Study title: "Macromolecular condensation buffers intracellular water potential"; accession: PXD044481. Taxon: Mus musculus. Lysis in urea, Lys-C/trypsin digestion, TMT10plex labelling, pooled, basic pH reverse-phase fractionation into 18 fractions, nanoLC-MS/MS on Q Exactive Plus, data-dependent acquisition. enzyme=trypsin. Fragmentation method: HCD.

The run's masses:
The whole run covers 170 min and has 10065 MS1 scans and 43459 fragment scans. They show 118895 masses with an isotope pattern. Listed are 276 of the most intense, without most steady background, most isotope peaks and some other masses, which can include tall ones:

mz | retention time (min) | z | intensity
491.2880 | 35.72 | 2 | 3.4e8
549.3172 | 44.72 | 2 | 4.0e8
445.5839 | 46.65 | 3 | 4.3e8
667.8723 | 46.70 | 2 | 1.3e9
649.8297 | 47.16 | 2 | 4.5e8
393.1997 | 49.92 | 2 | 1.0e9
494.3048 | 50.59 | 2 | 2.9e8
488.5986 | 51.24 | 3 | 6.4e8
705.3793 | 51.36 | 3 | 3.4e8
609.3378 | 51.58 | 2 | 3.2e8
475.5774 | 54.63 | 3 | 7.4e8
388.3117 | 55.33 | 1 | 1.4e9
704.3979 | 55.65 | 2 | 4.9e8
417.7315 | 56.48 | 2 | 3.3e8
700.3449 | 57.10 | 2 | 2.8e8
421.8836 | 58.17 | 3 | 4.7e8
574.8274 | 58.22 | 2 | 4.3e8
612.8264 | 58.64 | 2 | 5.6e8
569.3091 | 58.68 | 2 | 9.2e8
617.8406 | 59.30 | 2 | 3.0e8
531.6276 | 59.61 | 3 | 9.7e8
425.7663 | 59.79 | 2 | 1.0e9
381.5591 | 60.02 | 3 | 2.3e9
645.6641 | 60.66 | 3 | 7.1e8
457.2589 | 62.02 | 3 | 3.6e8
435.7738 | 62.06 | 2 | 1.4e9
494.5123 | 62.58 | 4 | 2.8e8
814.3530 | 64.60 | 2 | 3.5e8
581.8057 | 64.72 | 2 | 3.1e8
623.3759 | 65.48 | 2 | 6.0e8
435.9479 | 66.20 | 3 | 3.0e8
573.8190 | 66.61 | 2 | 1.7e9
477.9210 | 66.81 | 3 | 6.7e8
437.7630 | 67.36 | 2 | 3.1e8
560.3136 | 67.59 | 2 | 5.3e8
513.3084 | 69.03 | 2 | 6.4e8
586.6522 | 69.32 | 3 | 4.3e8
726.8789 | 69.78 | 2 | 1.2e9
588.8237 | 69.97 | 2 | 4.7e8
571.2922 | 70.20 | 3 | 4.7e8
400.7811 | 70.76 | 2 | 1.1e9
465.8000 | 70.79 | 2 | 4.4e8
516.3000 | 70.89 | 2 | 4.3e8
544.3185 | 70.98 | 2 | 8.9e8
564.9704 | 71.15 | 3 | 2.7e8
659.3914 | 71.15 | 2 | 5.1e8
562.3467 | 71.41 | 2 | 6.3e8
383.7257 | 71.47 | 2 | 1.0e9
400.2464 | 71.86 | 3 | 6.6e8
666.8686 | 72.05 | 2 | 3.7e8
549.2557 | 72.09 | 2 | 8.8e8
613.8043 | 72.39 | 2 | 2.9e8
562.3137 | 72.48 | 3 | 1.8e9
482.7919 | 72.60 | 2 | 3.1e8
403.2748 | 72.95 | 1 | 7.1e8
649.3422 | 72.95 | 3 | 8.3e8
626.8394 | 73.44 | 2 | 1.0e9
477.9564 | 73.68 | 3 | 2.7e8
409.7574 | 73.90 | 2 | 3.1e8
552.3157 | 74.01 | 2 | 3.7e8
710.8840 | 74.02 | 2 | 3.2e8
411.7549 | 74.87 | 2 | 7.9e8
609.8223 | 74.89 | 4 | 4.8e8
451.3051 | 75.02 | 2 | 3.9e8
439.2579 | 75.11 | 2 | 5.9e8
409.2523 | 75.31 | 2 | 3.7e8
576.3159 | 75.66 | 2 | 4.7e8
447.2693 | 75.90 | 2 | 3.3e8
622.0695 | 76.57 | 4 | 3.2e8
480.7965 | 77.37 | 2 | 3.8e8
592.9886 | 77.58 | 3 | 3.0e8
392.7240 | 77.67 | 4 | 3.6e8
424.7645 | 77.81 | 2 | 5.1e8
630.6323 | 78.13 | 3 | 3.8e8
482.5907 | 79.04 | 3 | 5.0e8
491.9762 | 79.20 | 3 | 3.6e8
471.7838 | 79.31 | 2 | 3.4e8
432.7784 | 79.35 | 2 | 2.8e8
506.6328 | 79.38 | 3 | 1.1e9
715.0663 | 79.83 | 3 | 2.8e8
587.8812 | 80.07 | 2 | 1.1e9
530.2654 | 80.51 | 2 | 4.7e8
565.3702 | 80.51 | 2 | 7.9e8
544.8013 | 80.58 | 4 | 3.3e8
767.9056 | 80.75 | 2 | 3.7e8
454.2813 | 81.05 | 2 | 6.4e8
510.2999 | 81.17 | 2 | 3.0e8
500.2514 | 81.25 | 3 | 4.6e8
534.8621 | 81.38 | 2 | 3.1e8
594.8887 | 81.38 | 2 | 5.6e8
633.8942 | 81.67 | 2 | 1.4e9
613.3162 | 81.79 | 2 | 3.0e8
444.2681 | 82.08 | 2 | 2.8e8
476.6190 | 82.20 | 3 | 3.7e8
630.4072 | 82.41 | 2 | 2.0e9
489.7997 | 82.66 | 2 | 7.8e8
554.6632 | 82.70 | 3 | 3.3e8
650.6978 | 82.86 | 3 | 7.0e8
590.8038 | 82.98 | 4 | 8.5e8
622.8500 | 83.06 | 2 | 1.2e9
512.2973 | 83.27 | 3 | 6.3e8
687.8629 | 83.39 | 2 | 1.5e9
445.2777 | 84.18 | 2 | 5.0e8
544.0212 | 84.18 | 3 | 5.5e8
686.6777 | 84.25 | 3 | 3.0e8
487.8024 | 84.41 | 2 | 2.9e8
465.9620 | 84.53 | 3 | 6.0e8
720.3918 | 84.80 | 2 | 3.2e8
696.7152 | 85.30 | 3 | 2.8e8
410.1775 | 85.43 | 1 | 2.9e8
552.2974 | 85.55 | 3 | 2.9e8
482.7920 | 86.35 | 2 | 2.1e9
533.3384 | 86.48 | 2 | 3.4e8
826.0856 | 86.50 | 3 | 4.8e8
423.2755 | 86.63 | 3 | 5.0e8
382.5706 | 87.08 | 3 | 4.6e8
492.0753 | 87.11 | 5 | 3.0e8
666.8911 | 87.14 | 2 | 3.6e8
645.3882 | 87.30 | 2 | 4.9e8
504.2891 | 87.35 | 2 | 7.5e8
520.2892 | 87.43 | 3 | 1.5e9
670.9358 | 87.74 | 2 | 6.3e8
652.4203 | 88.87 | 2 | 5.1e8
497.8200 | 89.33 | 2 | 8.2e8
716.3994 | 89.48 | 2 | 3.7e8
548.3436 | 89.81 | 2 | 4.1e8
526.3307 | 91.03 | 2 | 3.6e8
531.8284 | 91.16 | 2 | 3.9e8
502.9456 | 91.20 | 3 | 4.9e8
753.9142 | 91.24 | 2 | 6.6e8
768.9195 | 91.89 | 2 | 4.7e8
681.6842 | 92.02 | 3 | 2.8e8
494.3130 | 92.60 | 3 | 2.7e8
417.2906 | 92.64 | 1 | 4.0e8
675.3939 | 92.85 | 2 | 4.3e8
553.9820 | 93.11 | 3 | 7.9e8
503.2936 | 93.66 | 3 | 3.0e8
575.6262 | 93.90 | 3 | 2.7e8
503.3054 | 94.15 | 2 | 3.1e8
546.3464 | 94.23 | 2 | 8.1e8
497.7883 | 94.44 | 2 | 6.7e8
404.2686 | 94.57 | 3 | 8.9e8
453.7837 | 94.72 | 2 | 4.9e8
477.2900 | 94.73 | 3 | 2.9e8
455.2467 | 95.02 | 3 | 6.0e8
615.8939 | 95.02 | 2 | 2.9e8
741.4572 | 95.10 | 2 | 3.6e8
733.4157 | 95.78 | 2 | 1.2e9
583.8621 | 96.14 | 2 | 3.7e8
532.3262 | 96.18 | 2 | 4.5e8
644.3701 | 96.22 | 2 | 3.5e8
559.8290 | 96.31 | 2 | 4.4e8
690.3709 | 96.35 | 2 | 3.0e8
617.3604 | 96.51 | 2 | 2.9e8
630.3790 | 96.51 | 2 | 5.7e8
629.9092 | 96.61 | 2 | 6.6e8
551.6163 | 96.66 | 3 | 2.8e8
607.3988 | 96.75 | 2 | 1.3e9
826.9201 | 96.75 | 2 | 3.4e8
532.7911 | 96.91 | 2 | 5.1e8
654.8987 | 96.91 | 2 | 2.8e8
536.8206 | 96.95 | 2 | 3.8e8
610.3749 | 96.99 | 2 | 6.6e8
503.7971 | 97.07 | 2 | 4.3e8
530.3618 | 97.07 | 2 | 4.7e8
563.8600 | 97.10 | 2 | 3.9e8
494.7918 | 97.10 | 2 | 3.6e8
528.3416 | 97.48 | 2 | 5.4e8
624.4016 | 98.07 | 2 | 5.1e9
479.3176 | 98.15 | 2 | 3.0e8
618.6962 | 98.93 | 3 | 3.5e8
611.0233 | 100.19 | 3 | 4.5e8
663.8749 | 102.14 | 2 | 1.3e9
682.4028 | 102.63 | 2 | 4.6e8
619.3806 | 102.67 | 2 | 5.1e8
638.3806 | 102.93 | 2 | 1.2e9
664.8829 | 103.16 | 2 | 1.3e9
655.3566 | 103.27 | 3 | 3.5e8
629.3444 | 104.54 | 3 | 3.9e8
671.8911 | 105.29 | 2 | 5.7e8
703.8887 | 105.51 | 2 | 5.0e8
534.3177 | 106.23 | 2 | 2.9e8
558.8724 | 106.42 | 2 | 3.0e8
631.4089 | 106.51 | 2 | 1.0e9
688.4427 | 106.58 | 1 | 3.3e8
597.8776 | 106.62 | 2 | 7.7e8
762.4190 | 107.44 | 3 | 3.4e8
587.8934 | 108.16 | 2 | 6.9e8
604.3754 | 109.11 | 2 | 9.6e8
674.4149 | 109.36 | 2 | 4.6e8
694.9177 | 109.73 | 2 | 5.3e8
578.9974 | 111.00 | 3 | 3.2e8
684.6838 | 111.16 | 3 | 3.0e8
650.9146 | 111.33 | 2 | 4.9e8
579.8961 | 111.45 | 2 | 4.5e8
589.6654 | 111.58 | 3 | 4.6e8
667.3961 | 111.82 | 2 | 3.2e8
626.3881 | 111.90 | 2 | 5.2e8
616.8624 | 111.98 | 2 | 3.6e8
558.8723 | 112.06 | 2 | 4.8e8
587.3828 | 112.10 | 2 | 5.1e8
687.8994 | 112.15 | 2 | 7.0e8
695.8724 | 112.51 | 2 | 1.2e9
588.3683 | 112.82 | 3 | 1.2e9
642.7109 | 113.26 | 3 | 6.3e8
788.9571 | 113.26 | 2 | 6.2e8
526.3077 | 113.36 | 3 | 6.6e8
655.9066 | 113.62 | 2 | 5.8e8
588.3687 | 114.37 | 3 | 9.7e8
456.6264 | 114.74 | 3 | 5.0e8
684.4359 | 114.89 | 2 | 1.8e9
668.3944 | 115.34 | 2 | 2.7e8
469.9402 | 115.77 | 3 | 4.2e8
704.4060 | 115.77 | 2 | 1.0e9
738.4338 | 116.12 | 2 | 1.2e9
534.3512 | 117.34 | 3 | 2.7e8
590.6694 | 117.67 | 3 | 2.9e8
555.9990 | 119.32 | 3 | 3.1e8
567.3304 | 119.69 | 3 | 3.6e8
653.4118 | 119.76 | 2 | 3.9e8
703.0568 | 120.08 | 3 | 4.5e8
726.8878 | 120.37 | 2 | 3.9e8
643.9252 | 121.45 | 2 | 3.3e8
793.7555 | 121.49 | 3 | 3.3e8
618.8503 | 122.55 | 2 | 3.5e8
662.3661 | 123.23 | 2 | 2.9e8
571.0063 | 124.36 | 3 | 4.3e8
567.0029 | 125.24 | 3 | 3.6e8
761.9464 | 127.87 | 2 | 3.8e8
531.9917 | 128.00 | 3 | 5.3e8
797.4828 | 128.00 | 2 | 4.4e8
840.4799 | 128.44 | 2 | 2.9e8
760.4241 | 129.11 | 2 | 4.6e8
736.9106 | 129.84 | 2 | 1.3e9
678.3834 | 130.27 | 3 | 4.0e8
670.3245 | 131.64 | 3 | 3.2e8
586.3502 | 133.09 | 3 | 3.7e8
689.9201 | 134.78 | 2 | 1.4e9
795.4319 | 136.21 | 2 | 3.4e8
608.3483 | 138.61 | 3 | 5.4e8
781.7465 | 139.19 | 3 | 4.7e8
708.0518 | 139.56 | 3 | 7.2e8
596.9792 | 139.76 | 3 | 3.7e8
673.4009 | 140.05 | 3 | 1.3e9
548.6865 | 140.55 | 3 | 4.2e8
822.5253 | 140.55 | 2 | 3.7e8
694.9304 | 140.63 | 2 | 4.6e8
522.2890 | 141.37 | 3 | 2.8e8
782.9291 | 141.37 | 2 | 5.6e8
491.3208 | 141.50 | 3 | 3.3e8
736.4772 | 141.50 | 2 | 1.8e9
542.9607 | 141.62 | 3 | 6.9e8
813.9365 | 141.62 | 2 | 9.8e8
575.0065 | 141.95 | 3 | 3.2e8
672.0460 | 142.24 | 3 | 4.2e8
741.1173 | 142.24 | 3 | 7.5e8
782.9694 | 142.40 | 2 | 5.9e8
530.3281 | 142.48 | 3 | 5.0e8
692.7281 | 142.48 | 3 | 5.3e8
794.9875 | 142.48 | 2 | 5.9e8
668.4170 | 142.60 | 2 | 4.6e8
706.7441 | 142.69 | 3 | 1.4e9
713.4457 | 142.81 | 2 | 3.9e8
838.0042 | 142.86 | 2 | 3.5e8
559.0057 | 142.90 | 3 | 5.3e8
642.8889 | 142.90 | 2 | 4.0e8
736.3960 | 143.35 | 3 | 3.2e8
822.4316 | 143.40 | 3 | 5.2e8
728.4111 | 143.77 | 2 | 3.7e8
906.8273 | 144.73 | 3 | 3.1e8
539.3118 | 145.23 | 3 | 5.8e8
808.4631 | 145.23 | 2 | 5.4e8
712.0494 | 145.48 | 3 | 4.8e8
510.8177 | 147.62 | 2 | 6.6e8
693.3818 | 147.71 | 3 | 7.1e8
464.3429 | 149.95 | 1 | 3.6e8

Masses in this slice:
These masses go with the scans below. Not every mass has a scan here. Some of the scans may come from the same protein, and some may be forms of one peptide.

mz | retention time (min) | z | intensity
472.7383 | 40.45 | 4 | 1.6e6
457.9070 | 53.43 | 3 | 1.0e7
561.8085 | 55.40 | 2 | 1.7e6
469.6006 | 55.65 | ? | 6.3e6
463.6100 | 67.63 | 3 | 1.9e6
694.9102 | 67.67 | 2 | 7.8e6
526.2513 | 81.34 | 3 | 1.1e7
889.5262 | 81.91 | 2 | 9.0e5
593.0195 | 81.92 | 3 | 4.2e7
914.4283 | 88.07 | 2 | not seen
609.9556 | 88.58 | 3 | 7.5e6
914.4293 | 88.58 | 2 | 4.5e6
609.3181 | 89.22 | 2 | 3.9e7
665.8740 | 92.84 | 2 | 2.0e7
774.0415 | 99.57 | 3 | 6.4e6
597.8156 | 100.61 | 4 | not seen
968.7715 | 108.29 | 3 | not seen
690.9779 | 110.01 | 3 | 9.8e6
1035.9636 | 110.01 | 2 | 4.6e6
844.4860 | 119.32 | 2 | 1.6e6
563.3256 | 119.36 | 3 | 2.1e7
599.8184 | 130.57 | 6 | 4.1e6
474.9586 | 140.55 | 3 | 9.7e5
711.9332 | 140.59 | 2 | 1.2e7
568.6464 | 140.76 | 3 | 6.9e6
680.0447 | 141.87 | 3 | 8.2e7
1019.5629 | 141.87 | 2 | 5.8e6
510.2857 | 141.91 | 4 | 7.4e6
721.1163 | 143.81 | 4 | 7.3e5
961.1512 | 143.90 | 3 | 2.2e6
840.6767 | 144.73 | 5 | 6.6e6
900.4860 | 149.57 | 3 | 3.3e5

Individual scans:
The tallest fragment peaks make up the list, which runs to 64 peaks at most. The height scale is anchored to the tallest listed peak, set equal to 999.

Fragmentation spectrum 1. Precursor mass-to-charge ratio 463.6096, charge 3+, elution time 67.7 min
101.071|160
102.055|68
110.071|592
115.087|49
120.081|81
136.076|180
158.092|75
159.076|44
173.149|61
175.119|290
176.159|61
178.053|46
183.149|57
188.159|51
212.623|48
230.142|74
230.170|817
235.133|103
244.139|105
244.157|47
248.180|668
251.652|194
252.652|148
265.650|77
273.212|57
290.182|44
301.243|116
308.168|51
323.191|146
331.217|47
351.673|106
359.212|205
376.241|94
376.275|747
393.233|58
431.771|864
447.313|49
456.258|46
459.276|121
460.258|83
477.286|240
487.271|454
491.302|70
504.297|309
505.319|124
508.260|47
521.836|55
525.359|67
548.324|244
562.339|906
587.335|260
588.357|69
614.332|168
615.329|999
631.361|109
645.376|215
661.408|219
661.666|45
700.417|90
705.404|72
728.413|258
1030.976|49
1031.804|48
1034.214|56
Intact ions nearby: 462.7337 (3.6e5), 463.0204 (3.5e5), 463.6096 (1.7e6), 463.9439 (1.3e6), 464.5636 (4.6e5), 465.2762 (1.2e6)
Leading candidate: [+229.1629]-EQQLVGEK[+229.1629]
Confidence in the match: 99%
Could also be: none
From: Dystroglycan 1 (Dag1, Q62165)
Explained peaks:
imm. Q 101.071
imm. E 102.055
whole tag 230.170
y2-18^2 244.157
a1 331.217
b1 359.212
y1 376.275
a2 459.276
b2 487.271
y2 505.319
y3 562.339
a3 587.335
b3 615.329
y4 661.408
a4 700.417
b4 728.413

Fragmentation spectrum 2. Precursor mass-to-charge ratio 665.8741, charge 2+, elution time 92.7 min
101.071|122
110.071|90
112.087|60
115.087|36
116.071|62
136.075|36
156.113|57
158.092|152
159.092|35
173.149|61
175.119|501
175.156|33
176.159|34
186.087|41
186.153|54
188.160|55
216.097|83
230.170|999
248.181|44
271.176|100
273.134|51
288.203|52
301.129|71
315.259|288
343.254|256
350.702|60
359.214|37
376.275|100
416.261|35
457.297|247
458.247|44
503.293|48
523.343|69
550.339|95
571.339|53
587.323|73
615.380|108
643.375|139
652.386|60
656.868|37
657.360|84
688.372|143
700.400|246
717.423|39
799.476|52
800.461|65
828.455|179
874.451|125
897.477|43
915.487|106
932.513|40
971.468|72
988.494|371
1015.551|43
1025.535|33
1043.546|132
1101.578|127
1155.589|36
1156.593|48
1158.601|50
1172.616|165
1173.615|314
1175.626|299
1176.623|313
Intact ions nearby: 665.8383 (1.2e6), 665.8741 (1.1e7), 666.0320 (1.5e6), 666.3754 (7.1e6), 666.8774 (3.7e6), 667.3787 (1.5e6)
Leading candidate: [+229.1629]-INWGQSQLR
Confidence in the match: 99%
Could also be: none
From: Vacuolar ATPase assembly protein VMA22 (Vma22, Q8VE99)
Explained peaks:
imm. Q 101.071
imm. R-17 112.087
y1-17 158.092
imm. W 159.092
y1 175.119
internal-GQ 186.087
internal-QS 216.097
whole tag 230.170
y2-17 271.176
internal-NW-28 273.134
y2 288.203
internal-NW 301.129
a1 315.259
b1 343.254
y3 416.261
b2 457.297
y4 503.293
a3 615.380
b3 643.375
prec-18^2 656.868
prec-17^2 657.360
y6 688.372
b4 700.400
a5 800.461
b5 828.455
y7 874.451
b6-18 897.477
b6 915.487
y8-17 971.468
y8 988.494
a7 1015.551
b7-18 1025.535
b7 1043.546

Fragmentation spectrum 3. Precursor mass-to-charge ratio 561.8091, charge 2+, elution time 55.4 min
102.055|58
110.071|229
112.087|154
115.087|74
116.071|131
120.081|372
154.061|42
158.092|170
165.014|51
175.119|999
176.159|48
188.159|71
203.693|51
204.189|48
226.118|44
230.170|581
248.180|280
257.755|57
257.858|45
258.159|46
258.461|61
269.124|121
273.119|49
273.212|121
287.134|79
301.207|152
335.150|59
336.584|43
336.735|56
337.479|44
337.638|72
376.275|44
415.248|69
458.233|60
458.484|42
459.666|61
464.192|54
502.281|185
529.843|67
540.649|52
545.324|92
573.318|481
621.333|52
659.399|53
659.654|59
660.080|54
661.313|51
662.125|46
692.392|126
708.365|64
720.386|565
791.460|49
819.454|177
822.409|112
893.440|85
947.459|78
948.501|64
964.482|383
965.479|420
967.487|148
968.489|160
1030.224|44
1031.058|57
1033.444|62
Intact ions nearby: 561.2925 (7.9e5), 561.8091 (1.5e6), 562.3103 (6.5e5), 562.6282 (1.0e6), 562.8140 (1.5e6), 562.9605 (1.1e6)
Leading candidate: [+229.1629]-ANSAFVER
Confidence in the match: 99%
Could also be: none
From: Heat shock protein HSP 90-beta (Hsp90ab1, P11499) (or a close relative)
Explained peaks:
imm. E 102.055
imm. R-17 112.087
imm. F 120.081
y1-17 158.092
y1 175.119
whole tag 230.170
internal-NSA 273.119
a1 273.212
y2-17 287.134
b1 301.207
b2 415.248
b3 502.281
a4 545.324
b4 573.318
y5 621.333
a5 692.392
y6 708.365
b5 720.386
a6 791.460
b6 819.454
y7 822.409
b7 948.501

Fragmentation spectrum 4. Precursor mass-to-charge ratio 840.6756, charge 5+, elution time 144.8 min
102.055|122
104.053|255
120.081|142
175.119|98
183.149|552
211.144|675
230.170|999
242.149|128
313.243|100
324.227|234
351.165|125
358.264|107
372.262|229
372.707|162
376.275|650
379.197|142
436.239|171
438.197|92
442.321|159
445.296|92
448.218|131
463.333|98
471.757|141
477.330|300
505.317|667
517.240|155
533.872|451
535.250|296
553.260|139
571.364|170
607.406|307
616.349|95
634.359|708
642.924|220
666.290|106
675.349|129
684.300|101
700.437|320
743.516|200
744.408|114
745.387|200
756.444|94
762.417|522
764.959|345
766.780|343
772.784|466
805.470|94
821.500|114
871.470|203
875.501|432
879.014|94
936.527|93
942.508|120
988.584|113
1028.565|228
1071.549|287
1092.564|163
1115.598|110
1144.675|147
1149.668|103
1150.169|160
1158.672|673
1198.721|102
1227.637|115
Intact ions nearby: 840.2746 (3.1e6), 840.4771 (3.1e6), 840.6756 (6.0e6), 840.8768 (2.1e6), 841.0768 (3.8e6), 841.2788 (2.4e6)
Leading candidate: [+229.1629]-K[+229.1629]GVPIIFADELDDSK[+229.1629]PPPSSSMPLILQEEK[+229.1629] isolated at M+2
Confidence in the match: 99%
Could also be: none
From: Dystroglycan 1 (Dag1, Q62165)
Explained peaks:
imm. E 102.055
imm. M 104.053
imm. F 120.081
internal-PI-28 183.149
internal-PI 211.144
whole tag 230.170
internal-LQ 242.149
internal-PII 324.227
y1-18 358.264
b3^2 372.262
y4-18^2 372.707
y1 376.275
internal-PPPS 379.197
internal-SK[+229.1629] 445.296
b5^2 477.330
y2 505.317
b6^2 533.872
internal-PPPSSS 553.260
b7^2 607.406
y3-18 616.349
y3 634.359
b8^2 642.924
internal-DDSK[+229.1629] 675.349
b9^2 700.437
b3 743.516
y4-18 744.408
y4-17 745.387
b10-17^2 756.444
y4 762.417
b10^2 764.959
b15^3 772.784
b11^2 821.500
y5 875.501
b12^2 879.014
b13^2 936.527
y6 988.584
b15-18^2 1149.668
b15-17^2 1150.169
b15^2 1158.672
y8 1198.721

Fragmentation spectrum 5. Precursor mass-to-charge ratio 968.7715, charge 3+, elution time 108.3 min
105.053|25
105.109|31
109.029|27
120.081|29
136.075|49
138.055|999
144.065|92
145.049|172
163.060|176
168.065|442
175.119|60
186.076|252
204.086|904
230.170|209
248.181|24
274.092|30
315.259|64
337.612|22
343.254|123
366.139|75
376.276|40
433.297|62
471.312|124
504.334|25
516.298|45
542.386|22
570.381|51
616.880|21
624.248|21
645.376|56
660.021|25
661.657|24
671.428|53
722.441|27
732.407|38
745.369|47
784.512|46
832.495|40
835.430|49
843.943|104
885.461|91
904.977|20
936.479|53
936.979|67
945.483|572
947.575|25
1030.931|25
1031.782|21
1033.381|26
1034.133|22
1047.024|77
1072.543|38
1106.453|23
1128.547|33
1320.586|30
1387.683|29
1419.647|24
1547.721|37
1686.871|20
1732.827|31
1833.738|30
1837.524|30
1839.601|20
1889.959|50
Leading candidate: [+229.1629]-LQVTLYN[+1216.4229]C[+57.0215]SFGR isolated at M+1
Confidence in the match: 90%
Could also be: none
From: Plexin-B2 (Plxnb2, B2RXS4)
Explained peaks:
imm. F 120.081
imm. Y 136.075
HexNAc fragment 138.055
HexNAc fragment 144.065
HexNAc-2H2O 168.065
y1 175.119
HexNAc-H2O 186.076
HexNAc 204.086
whole tag 230.170
a1 315.259
b1 343.254
HexHexNAc 366.139
b2 471.312
a3 542.386
b3 570.381
b4 671.428
b5 784.512
Y0^2 843.943
Y1^2 945.483
b6 947.575
Y2^2 1047.024
Y0 1686.871
Y1 1889.959

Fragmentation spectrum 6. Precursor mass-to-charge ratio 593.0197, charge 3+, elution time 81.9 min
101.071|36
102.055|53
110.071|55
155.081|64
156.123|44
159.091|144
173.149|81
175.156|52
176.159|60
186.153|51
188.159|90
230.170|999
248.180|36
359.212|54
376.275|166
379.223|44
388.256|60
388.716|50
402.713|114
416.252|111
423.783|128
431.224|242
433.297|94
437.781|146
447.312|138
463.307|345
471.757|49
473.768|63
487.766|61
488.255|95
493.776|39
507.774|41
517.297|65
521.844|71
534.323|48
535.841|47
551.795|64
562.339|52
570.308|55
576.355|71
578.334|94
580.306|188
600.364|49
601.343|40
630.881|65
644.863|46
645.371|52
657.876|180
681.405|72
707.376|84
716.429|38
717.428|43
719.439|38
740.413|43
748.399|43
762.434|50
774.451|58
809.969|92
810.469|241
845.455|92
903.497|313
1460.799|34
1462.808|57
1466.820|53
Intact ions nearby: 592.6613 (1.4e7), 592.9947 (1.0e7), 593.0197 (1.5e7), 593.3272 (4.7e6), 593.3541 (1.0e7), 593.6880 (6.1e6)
Leading candidate: [+229.1629]-WTK[+229.1629]PVEDSK[+229.1629]
Confidence in the match: 99%
Could also be: none
From: NADH dehydrogenase (Ubiquinone) flavoprotein 3 (Ndufv3, Q91WP8)
Explained peaks:
imm. E 102.055
imm. W 159.091
whole tag 230.170
y1 376.275
a1 388.256
b1 416.252
b3^2 437.781
y2 463.307
b2 517.297
b5^2 535.841
y3 578.334
b6^2 600.364
y7^2 630.881
b7^2 657.876
y8^2 681.405
y4 707.376
y6 903.497

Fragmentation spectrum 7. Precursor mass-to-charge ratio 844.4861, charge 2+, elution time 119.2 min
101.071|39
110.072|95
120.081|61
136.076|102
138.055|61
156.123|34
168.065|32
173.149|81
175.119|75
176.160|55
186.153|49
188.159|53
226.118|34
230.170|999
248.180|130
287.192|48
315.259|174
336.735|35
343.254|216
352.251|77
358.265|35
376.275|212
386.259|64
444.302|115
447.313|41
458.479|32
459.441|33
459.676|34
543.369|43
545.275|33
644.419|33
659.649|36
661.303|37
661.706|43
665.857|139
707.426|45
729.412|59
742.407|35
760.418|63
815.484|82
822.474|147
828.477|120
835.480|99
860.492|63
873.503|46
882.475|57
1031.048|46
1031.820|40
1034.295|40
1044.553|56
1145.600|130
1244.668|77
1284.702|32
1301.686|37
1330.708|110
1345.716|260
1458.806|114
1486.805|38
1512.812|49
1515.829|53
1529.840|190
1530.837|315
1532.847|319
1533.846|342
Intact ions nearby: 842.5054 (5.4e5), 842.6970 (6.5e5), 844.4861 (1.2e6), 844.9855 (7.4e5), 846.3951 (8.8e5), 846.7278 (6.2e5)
Leading candidate: [+229.1629]-ITVTSEVPFSK[+229.1629] + a sodium ion in place of a proton (+21.982 Da) (site open)
Confidence in the match: 90%
Could also be: none
From: Large ribosomal subunit protein eL22 (Rpl22, P67984)
Explained peaks:
imm. F 120.081
whole tag 230.170
a1 315.259
b1 343.254
y1-18 358.265
y1 376.275
b2 444.302
b3 543.369
b4 644.419
y4 707.426
prec-18^2 835.480
b6 882.475
y7 1044.553
y8 1145.600
y9 1244.668
y10 1345.716

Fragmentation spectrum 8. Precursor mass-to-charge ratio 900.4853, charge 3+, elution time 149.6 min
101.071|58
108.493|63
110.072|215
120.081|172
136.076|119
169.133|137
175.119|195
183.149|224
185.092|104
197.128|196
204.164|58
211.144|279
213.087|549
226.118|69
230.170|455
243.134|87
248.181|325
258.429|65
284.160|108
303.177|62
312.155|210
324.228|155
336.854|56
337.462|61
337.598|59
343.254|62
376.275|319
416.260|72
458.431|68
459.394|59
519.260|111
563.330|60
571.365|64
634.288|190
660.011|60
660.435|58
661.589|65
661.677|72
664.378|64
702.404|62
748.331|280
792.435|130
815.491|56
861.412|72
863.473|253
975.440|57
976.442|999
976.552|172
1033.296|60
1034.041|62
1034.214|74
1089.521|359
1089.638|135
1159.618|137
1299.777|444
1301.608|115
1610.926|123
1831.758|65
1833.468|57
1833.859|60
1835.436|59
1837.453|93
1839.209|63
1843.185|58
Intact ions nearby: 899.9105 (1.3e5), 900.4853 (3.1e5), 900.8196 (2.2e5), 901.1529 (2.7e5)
Leading candidate: [+229.1629]-SSDDNIDIPDVPLLLAQTFIQR
Confidence in the match: 99%
Could also be: none
From: DENN domain-containing protein 3 (Dennd3, A2RT67)
Explained peaks:
imm. Q 101.071
imm. F 120.081
internal-VP-28 169.133
y1 175.119
internal-IP-28 183.149
internal-PD-28 185.092
internal-VP 197.128
internal-IP 211.144
internal-PD 213.087
whole tag 230.170
y2 303.177
internal-PDV 312.155
internal-PLL 324.228
y3 416.260
b3 519.260
y4 563.330
b4 634.288
y5 664.378
b5 748.331
y6 792.435
b6 861.412
y7 863.473
b7 976.442
y8 976.552
b8 1089.521
y9 1089.638
y11 1299.777
b10 1301.608
y14 1610.926

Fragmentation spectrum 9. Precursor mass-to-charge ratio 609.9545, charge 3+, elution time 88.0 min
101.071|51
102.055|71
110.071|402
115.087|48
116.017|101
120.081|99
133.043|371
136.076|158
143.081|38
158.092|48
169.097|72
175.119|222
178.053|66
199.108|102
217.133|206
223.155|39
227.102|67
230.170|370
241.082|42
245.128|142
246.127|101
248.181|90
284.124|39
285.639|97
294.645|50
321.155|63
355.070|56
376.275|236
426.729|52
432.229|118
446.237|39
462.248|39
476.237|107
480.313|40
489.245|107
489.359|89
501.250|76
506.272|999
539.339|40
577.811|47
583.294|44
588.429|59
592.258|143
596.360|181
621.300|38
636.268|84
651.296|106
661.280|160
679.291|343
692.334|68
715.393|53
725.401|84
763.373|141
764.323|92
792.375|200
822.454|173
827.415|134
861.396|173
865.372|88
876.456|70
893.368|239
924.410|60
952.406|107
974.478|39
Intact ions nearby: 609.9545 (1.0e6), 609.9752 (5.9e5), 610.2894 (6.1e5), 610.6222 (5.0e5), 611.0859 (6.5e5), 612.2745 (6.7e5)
Leading candidate: [+229.1629]-SDC[+57.0215]SLC[+57.0215]LAADPAYR
Confidence in the match: 99%
Could also be: none
From: Plexin-B2 (Plxnb2, B2RXS4)
Explained peaks:
imm. C(cam) 133.043
imm. Y 136.076
y1-17 158.092
y1 175.119
whole tag 230.170
y4-17^2 245.128
internal-ADP 284.124
y2-17 321.155
b2 432.229
y4-17 489.245
y4 506.272
b3 592.258
y5 621.300
a4 651.296
b4-18 661.280
b4 679.291
y6 692.334
y7 763.373
b5 792.375
y8 876.456
a6 924.410
b6 952.406

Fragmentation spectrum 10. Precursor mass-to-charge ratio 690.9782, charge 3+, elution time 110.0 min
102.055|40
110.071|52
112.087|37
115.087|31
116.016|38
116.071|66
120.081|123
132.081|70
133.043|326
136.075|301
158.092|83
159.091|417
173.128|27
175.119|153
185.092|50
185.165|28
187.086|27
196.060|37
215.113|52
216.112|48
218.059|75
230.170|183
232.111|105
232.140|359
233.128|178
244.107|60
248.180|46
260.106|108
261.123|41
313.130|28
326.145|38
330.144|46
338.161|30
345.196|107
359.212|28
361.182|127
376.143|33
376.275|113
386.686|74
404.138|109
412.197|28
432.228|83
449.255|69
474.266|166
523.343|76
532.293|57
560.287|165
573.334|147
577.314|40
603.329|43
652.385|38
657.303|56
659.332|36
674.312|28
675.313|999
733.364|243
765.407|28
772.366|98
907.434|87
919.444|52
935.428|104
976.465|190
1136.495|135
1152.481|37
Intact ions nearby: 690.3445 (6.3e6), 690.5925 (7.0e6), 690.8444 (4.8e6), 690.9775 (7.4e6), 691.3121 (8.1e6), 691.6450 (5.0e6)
Leading candidate: [+229.1629]-DSQDPYC[+57.0215]GWC[+57.0215]VIEGR
Confidence in the match: 99%
Could also be: none
From: Plexin-B2 (Plxnb2, B2RXS4)
Explained peaks:
imm. E 102.055
imm. R-17 112.087
imm. C(cam) 133.043
imm. Y 136.075
y1-17 158.092
imm. W 159.091
y1 175.119
y2-17 215.113
internal-GW-28 216.112
internal-C[+57.0215]G 218.059
whole tag 230.170
internal-C[+57.0215]V-28 232.111
y2 232.140
internal-PY-28 233.128
internal-GW 244.107
internal-C[+57.0215]V 260.106
internal-PY 261.123
b1 345.196
y3 361.182
internal-C[+57.0215]GW 404.138
b2 432.228
y4 474.266
a3 532.293
b3 560.287
y5 573.334
b4-18 657.303
b4 675.313
y6 733.364
b5 772.366
a6 907.434
y7 919.444
b6 935.428
y8 976.465
y9 1136.495
b8 1152.481

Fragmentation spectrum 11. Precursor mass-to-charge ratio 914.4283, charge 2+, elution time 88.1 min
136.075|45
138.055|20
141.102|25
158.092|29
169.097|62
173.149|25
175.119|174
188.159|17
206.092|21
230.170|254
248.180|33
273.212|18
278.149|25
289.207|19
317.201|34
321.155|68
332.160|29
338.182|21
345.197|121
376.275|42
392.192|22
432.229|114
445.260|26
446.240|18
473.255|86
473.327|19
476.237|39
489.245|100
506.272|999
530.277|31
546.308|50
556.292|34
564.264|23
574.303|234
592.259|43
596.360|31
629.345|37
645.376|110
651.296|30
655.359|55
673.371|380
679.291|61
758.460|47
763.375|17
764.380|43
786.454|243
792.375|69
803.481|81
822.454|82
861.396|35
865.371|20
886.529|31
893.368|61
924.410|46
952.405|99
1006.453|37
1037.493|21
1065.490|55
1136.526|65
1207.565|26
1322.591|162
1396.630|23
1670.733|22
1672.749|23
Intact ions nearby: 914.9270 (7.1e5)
The same neutral mass as scan 9, in a different charge state and at about the same time. Shared peaks include that scan's b2, b3, b4, b5, b6, y1, y4 and y7.
Leading candidate: [+229.1629]-SDC[+57.0215]SLC[+57.0215]LAADPAYR
Confidence in the match: 99%
Could also be: none
From: Plexin-B2 (Plxnb2, B2RXS4)
Explained peaks:
imm. Y 136.075
internal-PA-28 141.102
y1-17 158.092
internal-PA 169.097
y1 175.119
whole tag 230.170
a1 289.207
b1 317.201
y2-17 321.155
internal-PAY 332.160
y2 338.182
y3-17 392.192
b2 432.229
y4-17 489.245
y4 506.272
a3 564.264
b3 592.259
a4 651.296
b4 679.291
y7 763.375
a5 764.380
b5 792.375
a6 924.410
b6 952.405
a7 1037.493
b7 1065.490
b8 1136.526
b9 1207.565
b10 1322.591
y12 1396.630

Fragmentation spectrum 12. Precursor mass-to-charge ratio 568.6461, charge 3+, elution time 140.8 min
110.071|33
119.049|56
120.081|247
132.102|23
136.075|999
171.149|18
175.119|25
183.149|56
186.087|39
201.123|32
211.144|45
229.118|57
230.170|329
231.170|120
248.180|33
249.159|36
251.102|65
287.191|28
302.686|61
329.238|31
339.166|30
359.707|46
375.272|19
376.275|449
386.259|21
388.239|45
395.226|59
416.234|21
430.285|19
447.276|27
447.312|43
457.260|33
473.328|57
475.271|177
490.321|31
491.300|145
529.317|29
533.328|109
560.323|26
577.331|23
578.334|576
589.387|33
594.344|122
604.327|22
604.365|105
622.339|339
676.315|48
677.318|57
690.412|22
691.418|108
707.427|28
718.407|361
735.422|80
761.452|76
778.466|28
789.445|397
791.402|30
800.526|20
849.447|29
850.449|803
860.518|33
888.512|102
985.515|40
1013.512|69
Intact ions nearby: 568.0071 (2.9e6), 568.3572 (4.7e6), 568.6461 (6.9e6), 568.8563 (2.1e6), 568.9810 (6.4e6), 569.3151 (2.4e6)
Leading candidate: [+229.1629]-GTSFLDYLSDK[+229.1629]
Confidence in the match: 99%
Could also be: none
From: Bridge-like lipid transfer protein family member 3B (Bltp3b, A2RSJ4)
Explained peaks:
imm. F 120.081
imm. Y 136.075
internal-LS 201.123
internal-LD 229.118
whole tag 230.170
b1 287.191
y1 376.275
b2 388.239
a3 447.276
b3-18 457.260
b3 475.271
y2 491.300
y3-18 560.323
y3 578.334
a4 594.344
b4-18 604.327
b4 622.339
y4 691.418
a5 707.427
b5 735.422
b6 850.449
a7 985.515
b7 1013.512

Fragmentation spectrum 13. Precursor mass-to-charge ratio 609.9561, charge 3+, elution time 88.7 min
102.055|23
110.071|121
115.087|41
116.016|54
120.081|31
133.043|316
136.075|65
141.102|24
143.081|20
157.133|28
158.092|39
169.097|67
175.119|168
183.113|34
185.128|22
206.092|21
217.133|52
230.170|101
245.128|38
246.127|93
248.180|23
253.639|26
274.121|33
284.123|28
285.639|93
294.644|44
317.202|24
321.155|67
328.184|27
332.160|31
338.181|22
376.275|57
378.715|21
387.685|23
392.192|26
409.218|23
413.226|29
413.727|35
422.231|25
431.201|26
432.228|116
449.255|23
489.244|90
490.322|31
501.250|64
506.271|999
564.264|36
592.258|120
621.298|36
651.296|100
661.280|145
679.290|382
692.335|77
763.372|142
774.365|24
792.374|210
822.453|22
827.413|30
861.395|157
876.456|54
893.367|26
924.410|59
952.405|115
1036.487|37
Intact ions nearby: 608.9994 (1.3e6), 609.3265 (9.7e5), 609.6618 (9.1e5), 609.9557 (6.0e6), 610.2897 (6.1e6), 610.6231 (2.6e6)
Same neutral mass as scan 11, at another charge. The peaks in common include that scan's b3, b4, b5, b6, y1, y2, y4 and y7.
Leading candidate: [+229.1629]-SDC[+57.0215]SLC[+57.0215]LAADPAYR
Confidence in the match: 99%
Could also be: none
From: Plexin-B2 (Plxnb2, B2RXS4)
Explained peaks:
internal-AA-28 115.087
imm. C(cam) 133.043
imm. Y 136.075
internal-PA-28 141.102
internal-AA 143.081
internal-LA-28 157.133
y1-17 158.092
internal-PA 169.097
y1 175.119
internal-LA 185.128
whole tag 230.170
y4-17^2 245.128
internal-LC[+57.0215]-28 246.127
y4^2 253.639
internal-LC[+57.0215] 274.121
internal-ADP 284.123
b1 317.202
y2-17 321.155
internal-PAY 332.160
y2 338.181
y3-17 392.192
y3 409.218
b2 432.228
y4-17 489.244
y4 506.271
a3 564.264
b3 592.258
y5 621.298
a4 651.296
b4-18 661.280
b4 679.290
y6 692.335
y7 763.372
b5-18 774.365
b5 792.374
y8 876.456
a6 924.410
b6 952.405
y9 1036.487

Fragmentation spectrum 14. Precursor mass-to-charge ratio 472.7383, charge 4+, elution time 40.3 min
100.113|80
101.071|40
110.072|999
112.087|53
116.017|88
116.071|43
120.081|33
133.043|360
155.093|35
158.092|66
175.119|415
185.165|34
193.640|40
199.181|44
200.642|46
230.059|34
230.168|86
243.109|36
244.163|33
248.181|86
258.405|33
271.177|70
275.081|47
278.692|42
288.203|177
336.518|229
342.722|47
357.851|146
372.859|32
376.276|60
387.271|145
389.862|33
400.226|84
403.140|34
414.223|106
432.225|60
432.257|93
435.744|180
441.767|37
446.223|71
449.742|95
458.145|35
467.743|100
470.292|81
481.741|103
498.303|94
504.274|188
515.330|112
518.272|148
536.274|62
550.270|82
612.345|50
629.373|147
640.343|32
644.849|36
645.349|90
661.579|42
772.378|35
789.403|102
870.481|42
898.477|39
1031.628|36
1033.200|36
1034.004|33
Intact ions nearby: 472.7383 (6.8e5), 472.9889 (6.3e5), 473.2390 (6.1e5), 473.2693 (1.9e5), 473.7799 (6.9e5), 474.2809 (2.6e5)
Leading candidate: [+229.1629]-RTPM[+15.9949]C[+57.0215]AHC[+57.0215]NQVIR
Confidence in the match: 99%
Could also be: none
From: PDZ and LIM domain protein 5 (Pdlim5, Q8CI51)
Explained peaks:
imm. Q 101.071
imm. H 110.072
imm. R-17 112.087
imm. C(cam) 133.043
y1-17 158.092
y1 175.119
b1^2 193.640
whole tag 230.168
internal-NQ 243.109
b2^2 244.163
y2-17 271.177
internal-C[+57.0215]N 275.081
y2 288.203
y3 387.271
internal-C[+57.0215]NQ 403.140
b5^2 446.223
b2-17 470.292
b6^2 481.741
y4-17 498.303
y4 515.330
b7^2 550.270
y5-17 612.345
y5 629.373
y6-17 772.378
y6 789.403
b6-64 898.477

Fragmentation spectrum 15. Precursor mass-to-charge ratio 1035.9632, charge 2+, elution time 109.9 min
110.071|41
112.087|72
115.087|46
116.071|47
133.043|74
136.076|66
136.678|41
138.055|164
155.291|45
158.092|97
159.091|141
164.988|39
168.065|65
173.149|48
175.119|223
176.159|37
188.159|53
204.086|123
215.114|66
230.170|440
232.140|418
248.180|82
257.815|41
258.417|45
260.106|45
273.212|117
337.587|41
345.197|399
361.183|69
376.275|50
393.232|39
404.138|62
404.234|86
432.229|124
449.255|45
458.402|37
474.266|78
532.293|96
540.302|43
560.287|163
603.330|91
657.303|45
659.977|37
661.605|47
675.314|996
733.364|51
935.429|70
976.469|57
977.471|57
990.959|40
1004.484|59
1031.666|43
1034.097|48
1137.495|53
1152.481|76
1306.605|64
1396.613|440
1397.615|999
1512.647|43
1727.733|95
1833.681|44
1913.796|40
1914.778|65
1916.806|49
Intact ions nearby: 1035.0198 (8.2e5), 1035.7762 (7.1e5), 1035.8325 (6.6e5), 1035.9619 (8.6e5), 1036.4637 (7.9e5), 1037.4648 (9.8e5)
Same neutral mass as scan 10, at another charge and at about the same time. The peaks in common include scan 10's b6, b8, y1, y2, y3, y4, y6 and y8.
Leading candidate: [+229.1629]-DSQDPYC[+57.0215]GWC[+57.0215]VIEGR
Confidence in the match: 99%
Could also be: none
From: Plexin-B2 (Plxnb2, B2RXS4)
Explained peaks:
imm. R-17 112.087
imm. C(cam) 133.043
imm. Y 136.076
y1-17 158.092
imm. W 159.091
y1 175.119
y2-17 215.114
whole tag 230.170
y2 232.140
internal-C[+57.0215]V 260.106
b1 345.197
y3 361.183
internal-C[+57.0215]GW 404.138
a2 404.234
b2 432.229
y4 474.266
a3 532.293
b3 560.287
b4-18 657.303
b4 675.314
y6 733.364
b6 935.429
y8 976.469
y8+i 977.471
b8 1152.481
y11 1396.613

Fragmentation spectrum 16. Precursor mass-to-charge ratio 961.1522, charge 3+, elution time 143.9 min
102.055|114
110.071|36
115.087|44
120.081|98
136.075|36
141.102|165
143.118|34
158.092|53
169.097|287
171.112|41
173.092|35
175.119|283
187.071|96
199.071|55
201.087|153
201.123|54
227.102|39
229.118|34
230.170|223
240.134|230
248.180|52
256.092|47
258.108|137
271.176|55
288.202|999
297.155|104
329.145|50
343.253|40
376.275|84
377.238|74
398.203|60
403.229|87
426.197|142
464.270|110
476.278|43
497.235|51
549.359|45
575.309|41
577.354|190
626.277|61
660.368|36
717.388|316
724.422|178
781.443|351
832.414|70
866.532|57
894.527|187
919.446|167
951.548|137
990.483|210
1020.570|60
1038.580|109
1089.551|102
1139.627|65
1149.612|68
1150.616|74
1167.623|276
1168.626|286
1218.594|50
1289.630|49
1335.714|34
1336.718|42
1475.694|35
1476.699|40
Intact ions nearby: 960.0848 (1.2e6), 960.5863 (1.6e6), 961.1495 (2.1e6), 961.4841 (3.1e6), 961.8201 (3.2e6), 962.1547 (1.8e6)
Leading candidate: [+229.1629]-FSLFGLGSEPAAGEAEVASDGGTVDLR
Confidence in the match: 99%
Could also be: none
From: Golgi-resident adenosine 3',5'-bisphosphate 3'-phosphatase (Bpnt2, Q80V26)
Explained peaks:
imm. E 102.055
imm. F 120.081
internal-PA-28 141.102
internal-GL-28 143.118
y1-17 158.092
internal-PA 169.097
internal-GL 171.112
internal-EA-28 173.092
y1 175.119
internal-GE 187.071
internal-EA 201.087
internal-SL 201.123
internal-EP 227.102
internal-EV 229.118
whole tag 230.170
internal-PAA 240.134
internal-AGE 258.108
y2-17 271.176
y2 288.202
internal-PAAG 297.155
internal-AAGE 329.145
b1 377.238
y3 403.229
internal-PAAGE 426.197
b2 464.270
internal-PAAGEA 497.235
a3 549.359
b3 577.354
y6 660.368
y7 717.388
b4 724.422
b5 781.443
y8 832.414
a6 866.532
b6 894.527
y9 919.446
b7 951.548
y10 990.483
b8-18 1020.570
b8 1038.580
y11 1089.551
a9 1139.627
b9-18 1149.612
b9-18+i 1150.616
b9 1167.623
b9+i 1168.626
y12 1218.594
y13 1289.630
b11 1335.714
b11+i 1336.718
y15 1475.694
y15+i 1476.699

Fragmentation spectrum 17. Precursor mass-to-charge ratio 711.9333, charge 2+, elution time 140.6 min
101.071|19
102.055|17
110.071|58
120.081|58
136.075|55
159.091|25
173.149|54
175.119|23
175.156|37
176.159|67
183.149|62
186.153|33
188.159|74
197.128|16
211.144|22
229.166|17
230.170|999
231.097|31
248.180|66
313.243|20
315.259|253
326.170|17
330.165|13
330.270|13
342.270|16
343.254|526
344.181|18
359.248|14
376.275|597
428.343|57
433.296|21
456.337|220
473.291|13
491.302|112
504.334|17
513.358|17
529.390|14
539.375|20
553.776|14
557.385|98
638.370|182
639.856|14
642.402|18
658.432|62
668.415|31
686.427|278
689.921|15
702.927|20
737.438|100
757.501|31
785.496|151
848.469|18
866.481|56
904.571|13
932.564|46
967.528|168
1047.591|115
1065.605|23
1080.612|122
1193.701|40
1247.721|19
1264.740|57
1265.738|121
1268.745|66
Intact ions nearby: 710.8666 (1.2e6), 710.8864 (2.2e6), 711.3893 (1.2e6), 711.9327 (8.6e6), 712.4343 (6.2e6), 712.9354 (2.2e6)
Leading candidate: [+229.1629]-LITEVFDK[+229.1629]
Confidence in the match: 99%
Could also be: none
From: DENN domain-containing protein 3 (Dennd3, A2RT67)
Explained peaks:
imm. E 102.055
imm. F 120.081
whole tag 230.170
internal-TE 231.097
a1 315.259
internal-ITE-18 326.170
internal-TEV 330.165
b1 343.254
internal-ITE 344.181
y1-17 359.248
y1 376.275
a2 428.343
b2 456.337
y2-18 473.291
y2 491.302
a3 529.390
b3-18 539.375
b3 557.385
y3 638.370
a4 658.432
b4-18 668.415
b4 686.427
prec-18^2 702.927
y4 737.438
a5 757.501
b5 785.496
y5-18 848.469
y5 866.481
a6 904.571
b6 932.564
y6 967.528
b7 1047.591
y7 1080.612

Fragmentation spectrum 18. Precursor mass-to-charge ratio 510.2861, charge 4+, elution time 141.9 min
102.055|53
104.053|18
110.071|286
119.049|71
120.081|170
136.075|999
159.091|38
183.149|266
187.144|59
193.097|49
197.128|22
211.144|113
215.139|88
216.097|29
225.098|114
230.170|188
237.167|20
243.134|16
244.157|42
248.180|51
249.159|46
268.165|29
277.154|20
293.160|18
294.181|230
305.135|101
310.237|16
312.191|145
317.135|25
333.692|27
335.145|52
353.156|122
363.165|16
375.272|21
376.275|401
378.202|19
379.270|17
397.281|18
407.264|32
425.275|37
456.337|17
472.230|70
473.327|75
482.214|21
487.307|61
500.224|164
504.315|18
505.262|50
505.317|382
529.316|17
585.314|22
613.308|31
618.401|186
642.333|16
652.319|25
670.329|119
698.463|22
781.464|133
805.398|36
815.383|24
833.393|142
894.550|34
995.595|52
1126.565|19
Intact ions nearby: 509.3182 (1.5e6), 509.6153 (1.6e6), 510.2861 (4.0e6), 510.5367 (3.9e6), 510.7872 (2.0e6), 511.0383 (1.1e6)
Leading candidate: HSQFIGYPITLYLEK[+229.1629]
Confidence in the match: 99%
Could also be: none
From: Heat shock protein HSP 90-beta (Hsp90ab1, P11499)
Explained peaks:
imm. E 102.055
imm. H 110.071
imm. F 120.081
imm. Y 136.075
internal-PI-28 183.149
internal-IT-28 187.144
internal-IT-18 197.128
internal-PI 211.144
internal-IT 215.139
internal-SQ 216.097
b2 225.098
whole tag 230.170
internal-LE 243.134
y2-18^2 244.157
internal-LY-28 249.159
internal-LY 277.154
internal-PIT-18 294.181
internal-PIT 312.191
b3-18 335.145
b3 353.156
internal-SQF 363.165
y1 376.275
internal-TLY 378.202
internal-PITL 425.275
a4 472.230
b4-18 482.214
y2-18 487.307
b4 500.224
y2 505.317
a5 585.314
b5 613.308
y3 618.401
a6 642.333
b6-18 652.319
b6 670.329
y4 781.464
a7 805.398
b7-18 815.383
b7 833.393
y5 894.550
y6 995.595
b10-18 1126.565

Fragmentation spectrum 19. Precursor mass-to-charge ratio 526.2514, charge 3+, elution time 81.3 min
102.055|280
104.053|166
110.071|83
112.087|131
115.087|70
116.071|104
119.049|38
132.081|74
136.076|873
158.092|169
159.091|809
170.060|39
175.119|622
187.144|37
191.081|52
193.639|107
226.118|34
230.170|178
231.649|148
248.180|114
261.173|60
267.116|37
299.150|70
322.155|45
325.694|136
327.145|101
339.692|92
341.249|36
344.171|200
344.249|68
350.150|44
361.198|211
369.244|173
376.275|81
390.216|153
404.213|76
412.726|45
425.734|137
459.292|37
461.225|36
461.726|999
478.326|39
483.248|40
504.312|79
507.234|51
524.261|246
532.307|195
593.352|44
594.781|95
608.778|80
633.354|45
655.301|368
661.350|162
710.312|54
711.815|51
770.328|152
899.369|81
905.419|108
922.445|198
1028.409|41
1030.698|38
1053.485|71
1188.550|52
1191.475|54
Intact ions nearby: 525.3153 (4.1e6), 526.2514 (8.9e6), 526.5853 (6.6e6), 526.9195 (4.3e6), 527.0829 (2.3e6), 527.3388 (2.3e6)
Leading candidate: [+229.1629]-RYEEDMYWR
Confidence in the match: 99%
Could also be: none
From: Zinc finger RNA-binding protein (Zfr, O88532)
Explained peaks:
imm. E 102.055
imm. M 104.053
imm. R-17 112.087
imm. Y 136.076
y1-17 158.092
imm. W 159.091
y1 175.119
b1^2 193.639
whole tag 230.170
internal-YW-28 322.155
b3^2 339.692
y2-17 344.171
internal-YW 350.150
y2 361.198
b4^2 404.213
b5^2 461.726
y3-17 507.234
y3 524.261
b2-17 532.307
b7^2 608.778
y4 655.301
b3-17 661.350
y5 770.328
y6 899.369
b5-17 905.419
b5 922.445
y7 1028.409
b6 1053.485
y8 1191.475

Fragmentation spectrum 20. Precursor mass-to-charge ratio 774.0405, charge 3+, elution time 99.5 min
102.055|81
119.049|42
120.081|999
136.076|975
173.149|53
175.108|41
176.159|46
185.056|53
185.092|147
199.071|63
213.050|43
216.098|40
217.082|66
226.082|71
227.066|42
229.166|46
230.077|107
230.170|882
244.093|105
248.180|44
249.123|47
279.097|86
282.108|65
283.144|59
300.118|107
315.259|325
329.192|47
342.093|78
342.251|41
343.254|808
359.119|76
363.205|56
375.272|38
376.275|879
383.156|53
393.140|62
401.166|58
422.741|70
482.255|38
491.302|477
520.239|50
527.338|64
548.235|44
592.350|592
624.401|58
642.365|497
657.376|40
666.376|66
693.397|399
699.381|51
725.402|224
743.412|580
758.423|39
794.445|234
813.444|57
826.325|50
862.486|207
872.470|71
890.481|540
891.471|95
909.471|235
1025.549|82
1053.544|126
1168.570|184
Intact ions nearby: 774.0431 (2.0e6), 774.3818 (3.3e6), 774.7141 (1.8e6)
Leading candidate: [+229.1629]-IPSDTFYDNEDTTTDK[+229.1629]
Confidence in the match: 90%
Could also be: none
From: Dystroglycan 1 (Dag1, Q62165)
Explained peaks:
imm. E 102.055
imm. F 120.081
imm. Y 136.076
internal-PS 185.092
internal-DT-18 199.071
internal-NE-28 216.098
internal-DT 217.082
internal-NE-18 226.082
internal-DN 230.077
whole tag 230.170
internal-NE 244.093
internal-TF 249.123
internal-YD 279.097
internal-PSD-18 282.108
internal-PSD 300.118
a1 315.259
b1 343.254
internal-DNE 359.119
y1 376.275
internal-YDN 393.140
internal-PSDT 401.166
y2 491.302
b3 527.338
internal-PSDTF 548.235
y3 592.350
b4 642.365
y4 693.397
b5-18 725.402
b5 743.412
y5 794.445
a6 862.486
b6-18 872.470
b6 890.481
y6 909.471
a7 1025.549
b7 1053.544
b8 1168.570

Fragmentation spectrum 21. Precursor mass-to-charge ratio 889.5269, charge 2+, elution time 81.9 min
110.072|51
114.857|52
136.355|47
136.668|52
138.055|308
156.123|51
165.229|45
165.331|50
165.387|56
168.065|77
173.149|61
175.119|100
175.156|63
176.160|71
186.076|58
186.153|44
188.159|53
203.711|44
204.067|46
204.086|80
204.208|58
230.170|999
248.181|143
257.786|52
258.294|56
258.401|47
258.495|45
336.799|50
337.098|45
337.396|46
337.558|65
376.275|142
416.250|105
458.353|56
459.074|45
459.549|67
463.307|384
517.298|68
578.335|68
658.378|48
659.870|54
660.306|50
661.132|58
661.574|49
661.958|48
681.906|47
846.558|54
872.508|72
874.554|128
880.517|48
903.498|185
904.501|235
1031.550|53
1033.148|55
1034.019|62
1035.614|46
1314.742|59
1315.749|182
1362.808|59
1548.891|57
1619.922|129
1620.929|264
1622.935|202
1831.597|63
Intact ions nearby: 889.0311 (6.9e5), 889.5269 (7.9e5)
Leading candidate: [+229.1629]-WTK[+229.1629]PVEDSK[+229.1629] isolated at M+1
Confidence in the match: 99%
Could also be: none
From: NADH dehydrogenase (Ubiquinone) flavoprotein 3 (Ndufv3, Q91WP8)
Explained peaks:
whole tag 230.170
y1 376.275
b1 416.250
y2 463.307
b2 517.298
y3 578.335
a3 846.558
b3 874.554
prec-17^2 880.517
y6 903.498
y6+i 904.501
b7 1314.742
b7+i 1315.749

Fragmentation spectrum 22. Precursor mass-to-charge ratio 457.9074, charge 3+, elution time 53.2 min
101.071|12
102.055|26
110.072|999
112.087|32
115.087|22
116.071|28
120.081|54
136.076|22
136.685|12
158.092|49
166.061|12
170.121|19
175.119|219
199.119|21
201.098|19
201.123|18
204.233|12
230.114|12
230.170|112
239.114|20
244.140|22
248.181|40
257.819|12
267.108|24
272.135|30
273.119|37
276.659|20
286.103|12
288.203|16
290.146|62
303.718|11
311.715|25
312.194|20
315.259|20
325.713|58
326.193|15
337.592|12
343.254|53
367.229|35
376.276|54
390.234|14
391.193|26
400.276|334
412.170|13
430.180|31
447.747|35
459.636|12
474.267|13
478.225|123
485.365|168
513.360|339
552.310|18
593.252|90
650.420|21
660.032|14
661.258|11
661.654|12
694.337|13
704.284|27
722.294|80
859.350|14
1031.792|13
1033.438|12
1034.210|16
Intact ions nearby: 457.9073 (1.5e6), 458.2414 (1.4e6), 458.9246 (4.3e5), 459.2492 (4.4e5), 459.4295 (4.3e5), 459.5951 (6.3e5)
Leading candidate: [+229.1629]-LGIHEDSTN[+0.9840]R
Confidence in the match: 99%
Could also be: none
From: Heat shock protein HSP 90-beta (Hsp90ab1, P11499)
Explained peaks:
imm. E 102.055
imm. H 110.072
imm. R-17 112.087
y1-17 158.092
y1 175.119
whole tag 230.170
internal-HE-28 239.114
internal-HE 267.108
y2-18 272.135
y2-17 273.119
y2 290.146
a1 315.259
b4^2 325.713
b1 343.254
b5^2 390.234
y3 391.193
b2 400.276
y7^2 430.180
b6^2 447.747
y4 478.225
a3 485.365
b3 513.360
y5 593.252
b4 650.420
y6-18 704.284
y6 722.294
y7 859.350

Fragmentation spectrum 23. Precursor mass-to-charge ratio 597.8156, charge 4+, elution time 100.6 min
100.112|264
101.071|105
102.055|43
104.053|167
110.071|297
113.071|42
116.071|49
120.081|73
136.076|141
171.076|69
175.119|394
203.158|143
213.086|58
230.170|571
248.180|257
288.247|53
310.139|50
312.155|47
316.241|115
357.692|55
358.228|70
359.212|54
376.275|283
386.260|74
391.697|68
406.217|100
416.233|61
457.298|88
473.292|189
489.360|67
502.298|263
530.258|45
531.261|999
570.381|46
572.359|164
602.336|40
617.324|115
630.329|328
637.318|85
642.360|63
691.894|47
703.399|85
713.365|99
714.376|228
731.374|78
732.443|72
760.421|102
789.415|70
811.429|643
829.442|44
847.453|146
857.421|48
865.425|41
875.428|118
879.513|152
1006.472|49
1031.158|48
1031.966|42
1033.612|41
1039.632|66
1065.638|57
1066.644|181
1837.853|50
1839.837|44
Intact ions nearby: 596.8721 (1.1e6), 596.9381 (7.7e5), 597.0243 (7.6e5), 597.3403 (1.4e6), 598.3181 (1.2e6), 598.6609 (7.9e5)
Leading candidate: [+229.1629]-EGDVTSGMVK[+229.1629]DPPDVLDR
Confidence in the match: 99%
Could also be: none
From: Zinc finger RNA-binding protein (Zfr, O88532)
Explained peaks:
imm. E 102.055
imm. M 104.053
y1 175.119
internal-DP 213.086
whole tag 230.170
internal-DPP 310.139
internal-PDV 312.155
y6^2 357.692
b1 359.212
y7^2 406.217
b2 416.233
internal-K[+229.1629]D 473.292
y4 502.298
b3 531.261
internal-VK[+229.1629]D 572.359
a4 602.336
y5 617.324
b4 630.329
internal-PPDVLD 637.318
y9^2 642.360
y10^2 691.894
internal-MVK[+229.1629]D 703.399
b5-18 713.365
y6 714.376
b5 731.374
b11^2 789.415
y7 811.429
y13^2 829.442
b7-18 857.421
b7 875.428
b8 1006.472

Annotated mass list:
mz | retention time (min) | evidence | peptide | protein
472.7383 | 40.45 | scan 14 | [+229.1629]-RTPM[+15.9949]C[+57.0215]AHC[+57.0215]NQVIR | Pdlim5
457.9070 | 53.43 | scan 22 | [+229.1629]-LGIHEDSTN[+0.9840]R | Hsp90ab1
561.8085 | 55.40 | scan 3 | [+229.1629]-ANSAFVER | Hsp90ab1 (or a close relative)
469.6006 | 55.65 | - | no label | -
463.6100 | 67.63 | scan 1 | [+229.1629]-EQQLVGEK[+229.1629] | Dag1
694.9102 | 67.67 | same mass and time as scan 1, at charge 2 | [+229.1629]-EQQLVGEK[+229.1629] | Dag1
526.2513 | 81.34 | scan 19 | [+229.1629]-RYEEDMYWR | Zfr
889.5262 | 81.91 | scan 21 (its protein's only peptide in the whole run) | [+229.1629]-WTK[+229.1629]PVEDSK[+229.1629] isolated at M+1 | Ndufv3 (rests on one peptide)
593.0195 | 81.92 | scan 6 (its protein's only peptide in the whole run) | [+229.1629]-WTK[+229.1629]PVEDSK[+229.1629] | Ndufv3 (rests on one peptide)
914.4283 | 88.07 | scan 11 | [+229.1629]-SDC[+57.0215]SLC[+57.0215]LAADPAYR | Plxnb2
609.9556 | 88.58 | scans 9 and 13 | [+229.1629]-SDC[+57.0215]SLC[+57.0215]LAADPAYR | Plxnb2
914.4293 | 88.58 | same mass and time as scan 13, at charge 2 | [+229.1629]-SDC[+57.0215]SLC[+57.0215]LAADPAYR | Plxnb2
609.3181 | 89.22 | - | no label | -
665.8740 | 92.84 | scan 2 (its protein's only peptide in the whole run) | [+229.1629]-INWGQSQLR | Vma22 (rests on one peptide)
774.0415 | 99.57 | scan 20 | [+229.1629]-IPSDTFYDNEDTTTDK[+229.1629] | Dag1
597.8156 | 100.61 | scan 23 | [+229.1629]-EGDVTSGMVK[+229.1629]DPPDVLDR | Zfr
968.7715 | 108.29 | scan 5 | [+229.1629]-LQVTLYN[+1216.4229]C[+57.0215]SFGR isolated at M+1 | Plxnb2
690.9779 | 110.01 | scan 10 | [+229.1629]-DSQDPYC[+57.0215]GWC[+57.0215]VIEGR | Plxnb2
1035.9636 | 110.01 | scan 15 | [+229.1629]-DSQDPYC[+57.0215]GWC[+57.0215]VIEGR | Plxnb2
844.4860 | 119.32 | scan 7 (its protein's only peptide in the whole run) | [+229.1629]-ITVTSEVPFSK[+229.1629] plus a sodium ion in place of a proton (+21.982 Da), site not determined | Rpl22 (rests on one peptide)
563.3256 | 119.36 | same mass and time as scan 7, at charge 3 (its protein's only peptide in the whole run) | [+229.1629]-ITVTSEVPFSK[+229.1629], carrying a sodium ion in place of a proton (+21.982 Da) at an undetermined site | Rpl22 (rests on one peptide)
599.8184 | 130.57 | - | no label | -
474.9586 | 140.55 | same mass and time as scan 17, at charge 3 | [+229.1629]-LITEVFDK[+229.1629] | Dennd3
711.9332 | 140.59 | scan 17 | [+229.1629]-LITEVFDK[+229.1629] | Dennd3
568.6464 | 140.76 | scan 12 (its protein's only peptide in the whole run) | [+229.1629]-GTSFLDYLSDK[+229.1629] | Bltp3b (rests on one peptide)
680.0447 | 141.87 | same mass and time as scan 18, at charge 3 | HSQFIGYPITLYLEK[+229.1629] | Hsp90ab1
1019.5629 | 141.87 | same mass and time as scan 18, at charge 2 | HSQFIGYPITLYLEK[+229.1629] | Hsp90ab1
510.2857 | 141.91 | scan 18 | HSQFIGYPITLYLEK[+229.1629] | Hsp90ab1
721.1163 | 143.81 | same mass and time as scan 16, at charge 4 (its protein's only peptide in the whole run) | [+229.1629]-FSLFGLGSEPAAGEAEVASDGGTVDLR | Bpnt2 (rests on one peptide)
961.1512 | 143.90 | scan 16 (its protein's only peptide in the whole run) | [+229.1629]-FSLFGLGSEPAAGEAEVASDGGTVDLR | Bpnt2 (rests on one peptide)
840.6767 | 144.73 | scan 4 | [+229.1629]-K[+229.1629]GVPIIFADELDDSK[+229.1629]PPPSSSMPLILQEEK[+229.1629] isolated at M+2 | Dag1
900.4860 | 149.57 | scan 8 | [+229.1629]-SSDDNIDIPDVPLLLAQTFIQR | Dennd3

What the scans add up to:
- Scans 1, 4 and 20: 3 peptides of Dystroglycan 1 (Dag1, Q62165). These scans cover residues 516-531, 540-547 and 792-821 of its 893 residues.
- Scans 3, 18 and 22: 3 peptides of Heat shock protein HSP 90-beta (Hsp90ab1, P11499). These scans cover residues 205-219, 439-448 and 495-502 of its 724 residues. 1 of the peptides could also come from a close relative.
- Scans 5, 9, 10, 11, 13 and 15: 3 peptides of Plexin-B2 (Plxnb2, B2RXS4). These scans cover residues 482-496 and 755-780 of its 1842 residues.
- Scans 8 and 17: 2 peptides of DENN domain-containing protein 3 (Dennd3, A2RT67). These scans cover residues 380-401 and 702-709 of its 1274 residues.
- Scans 19 and 23: 2 peptides of Zinc finger RNA-binding protein (Zfr, O88532). These scans cover residues 661-669 and 879-896 of its 1074 residues.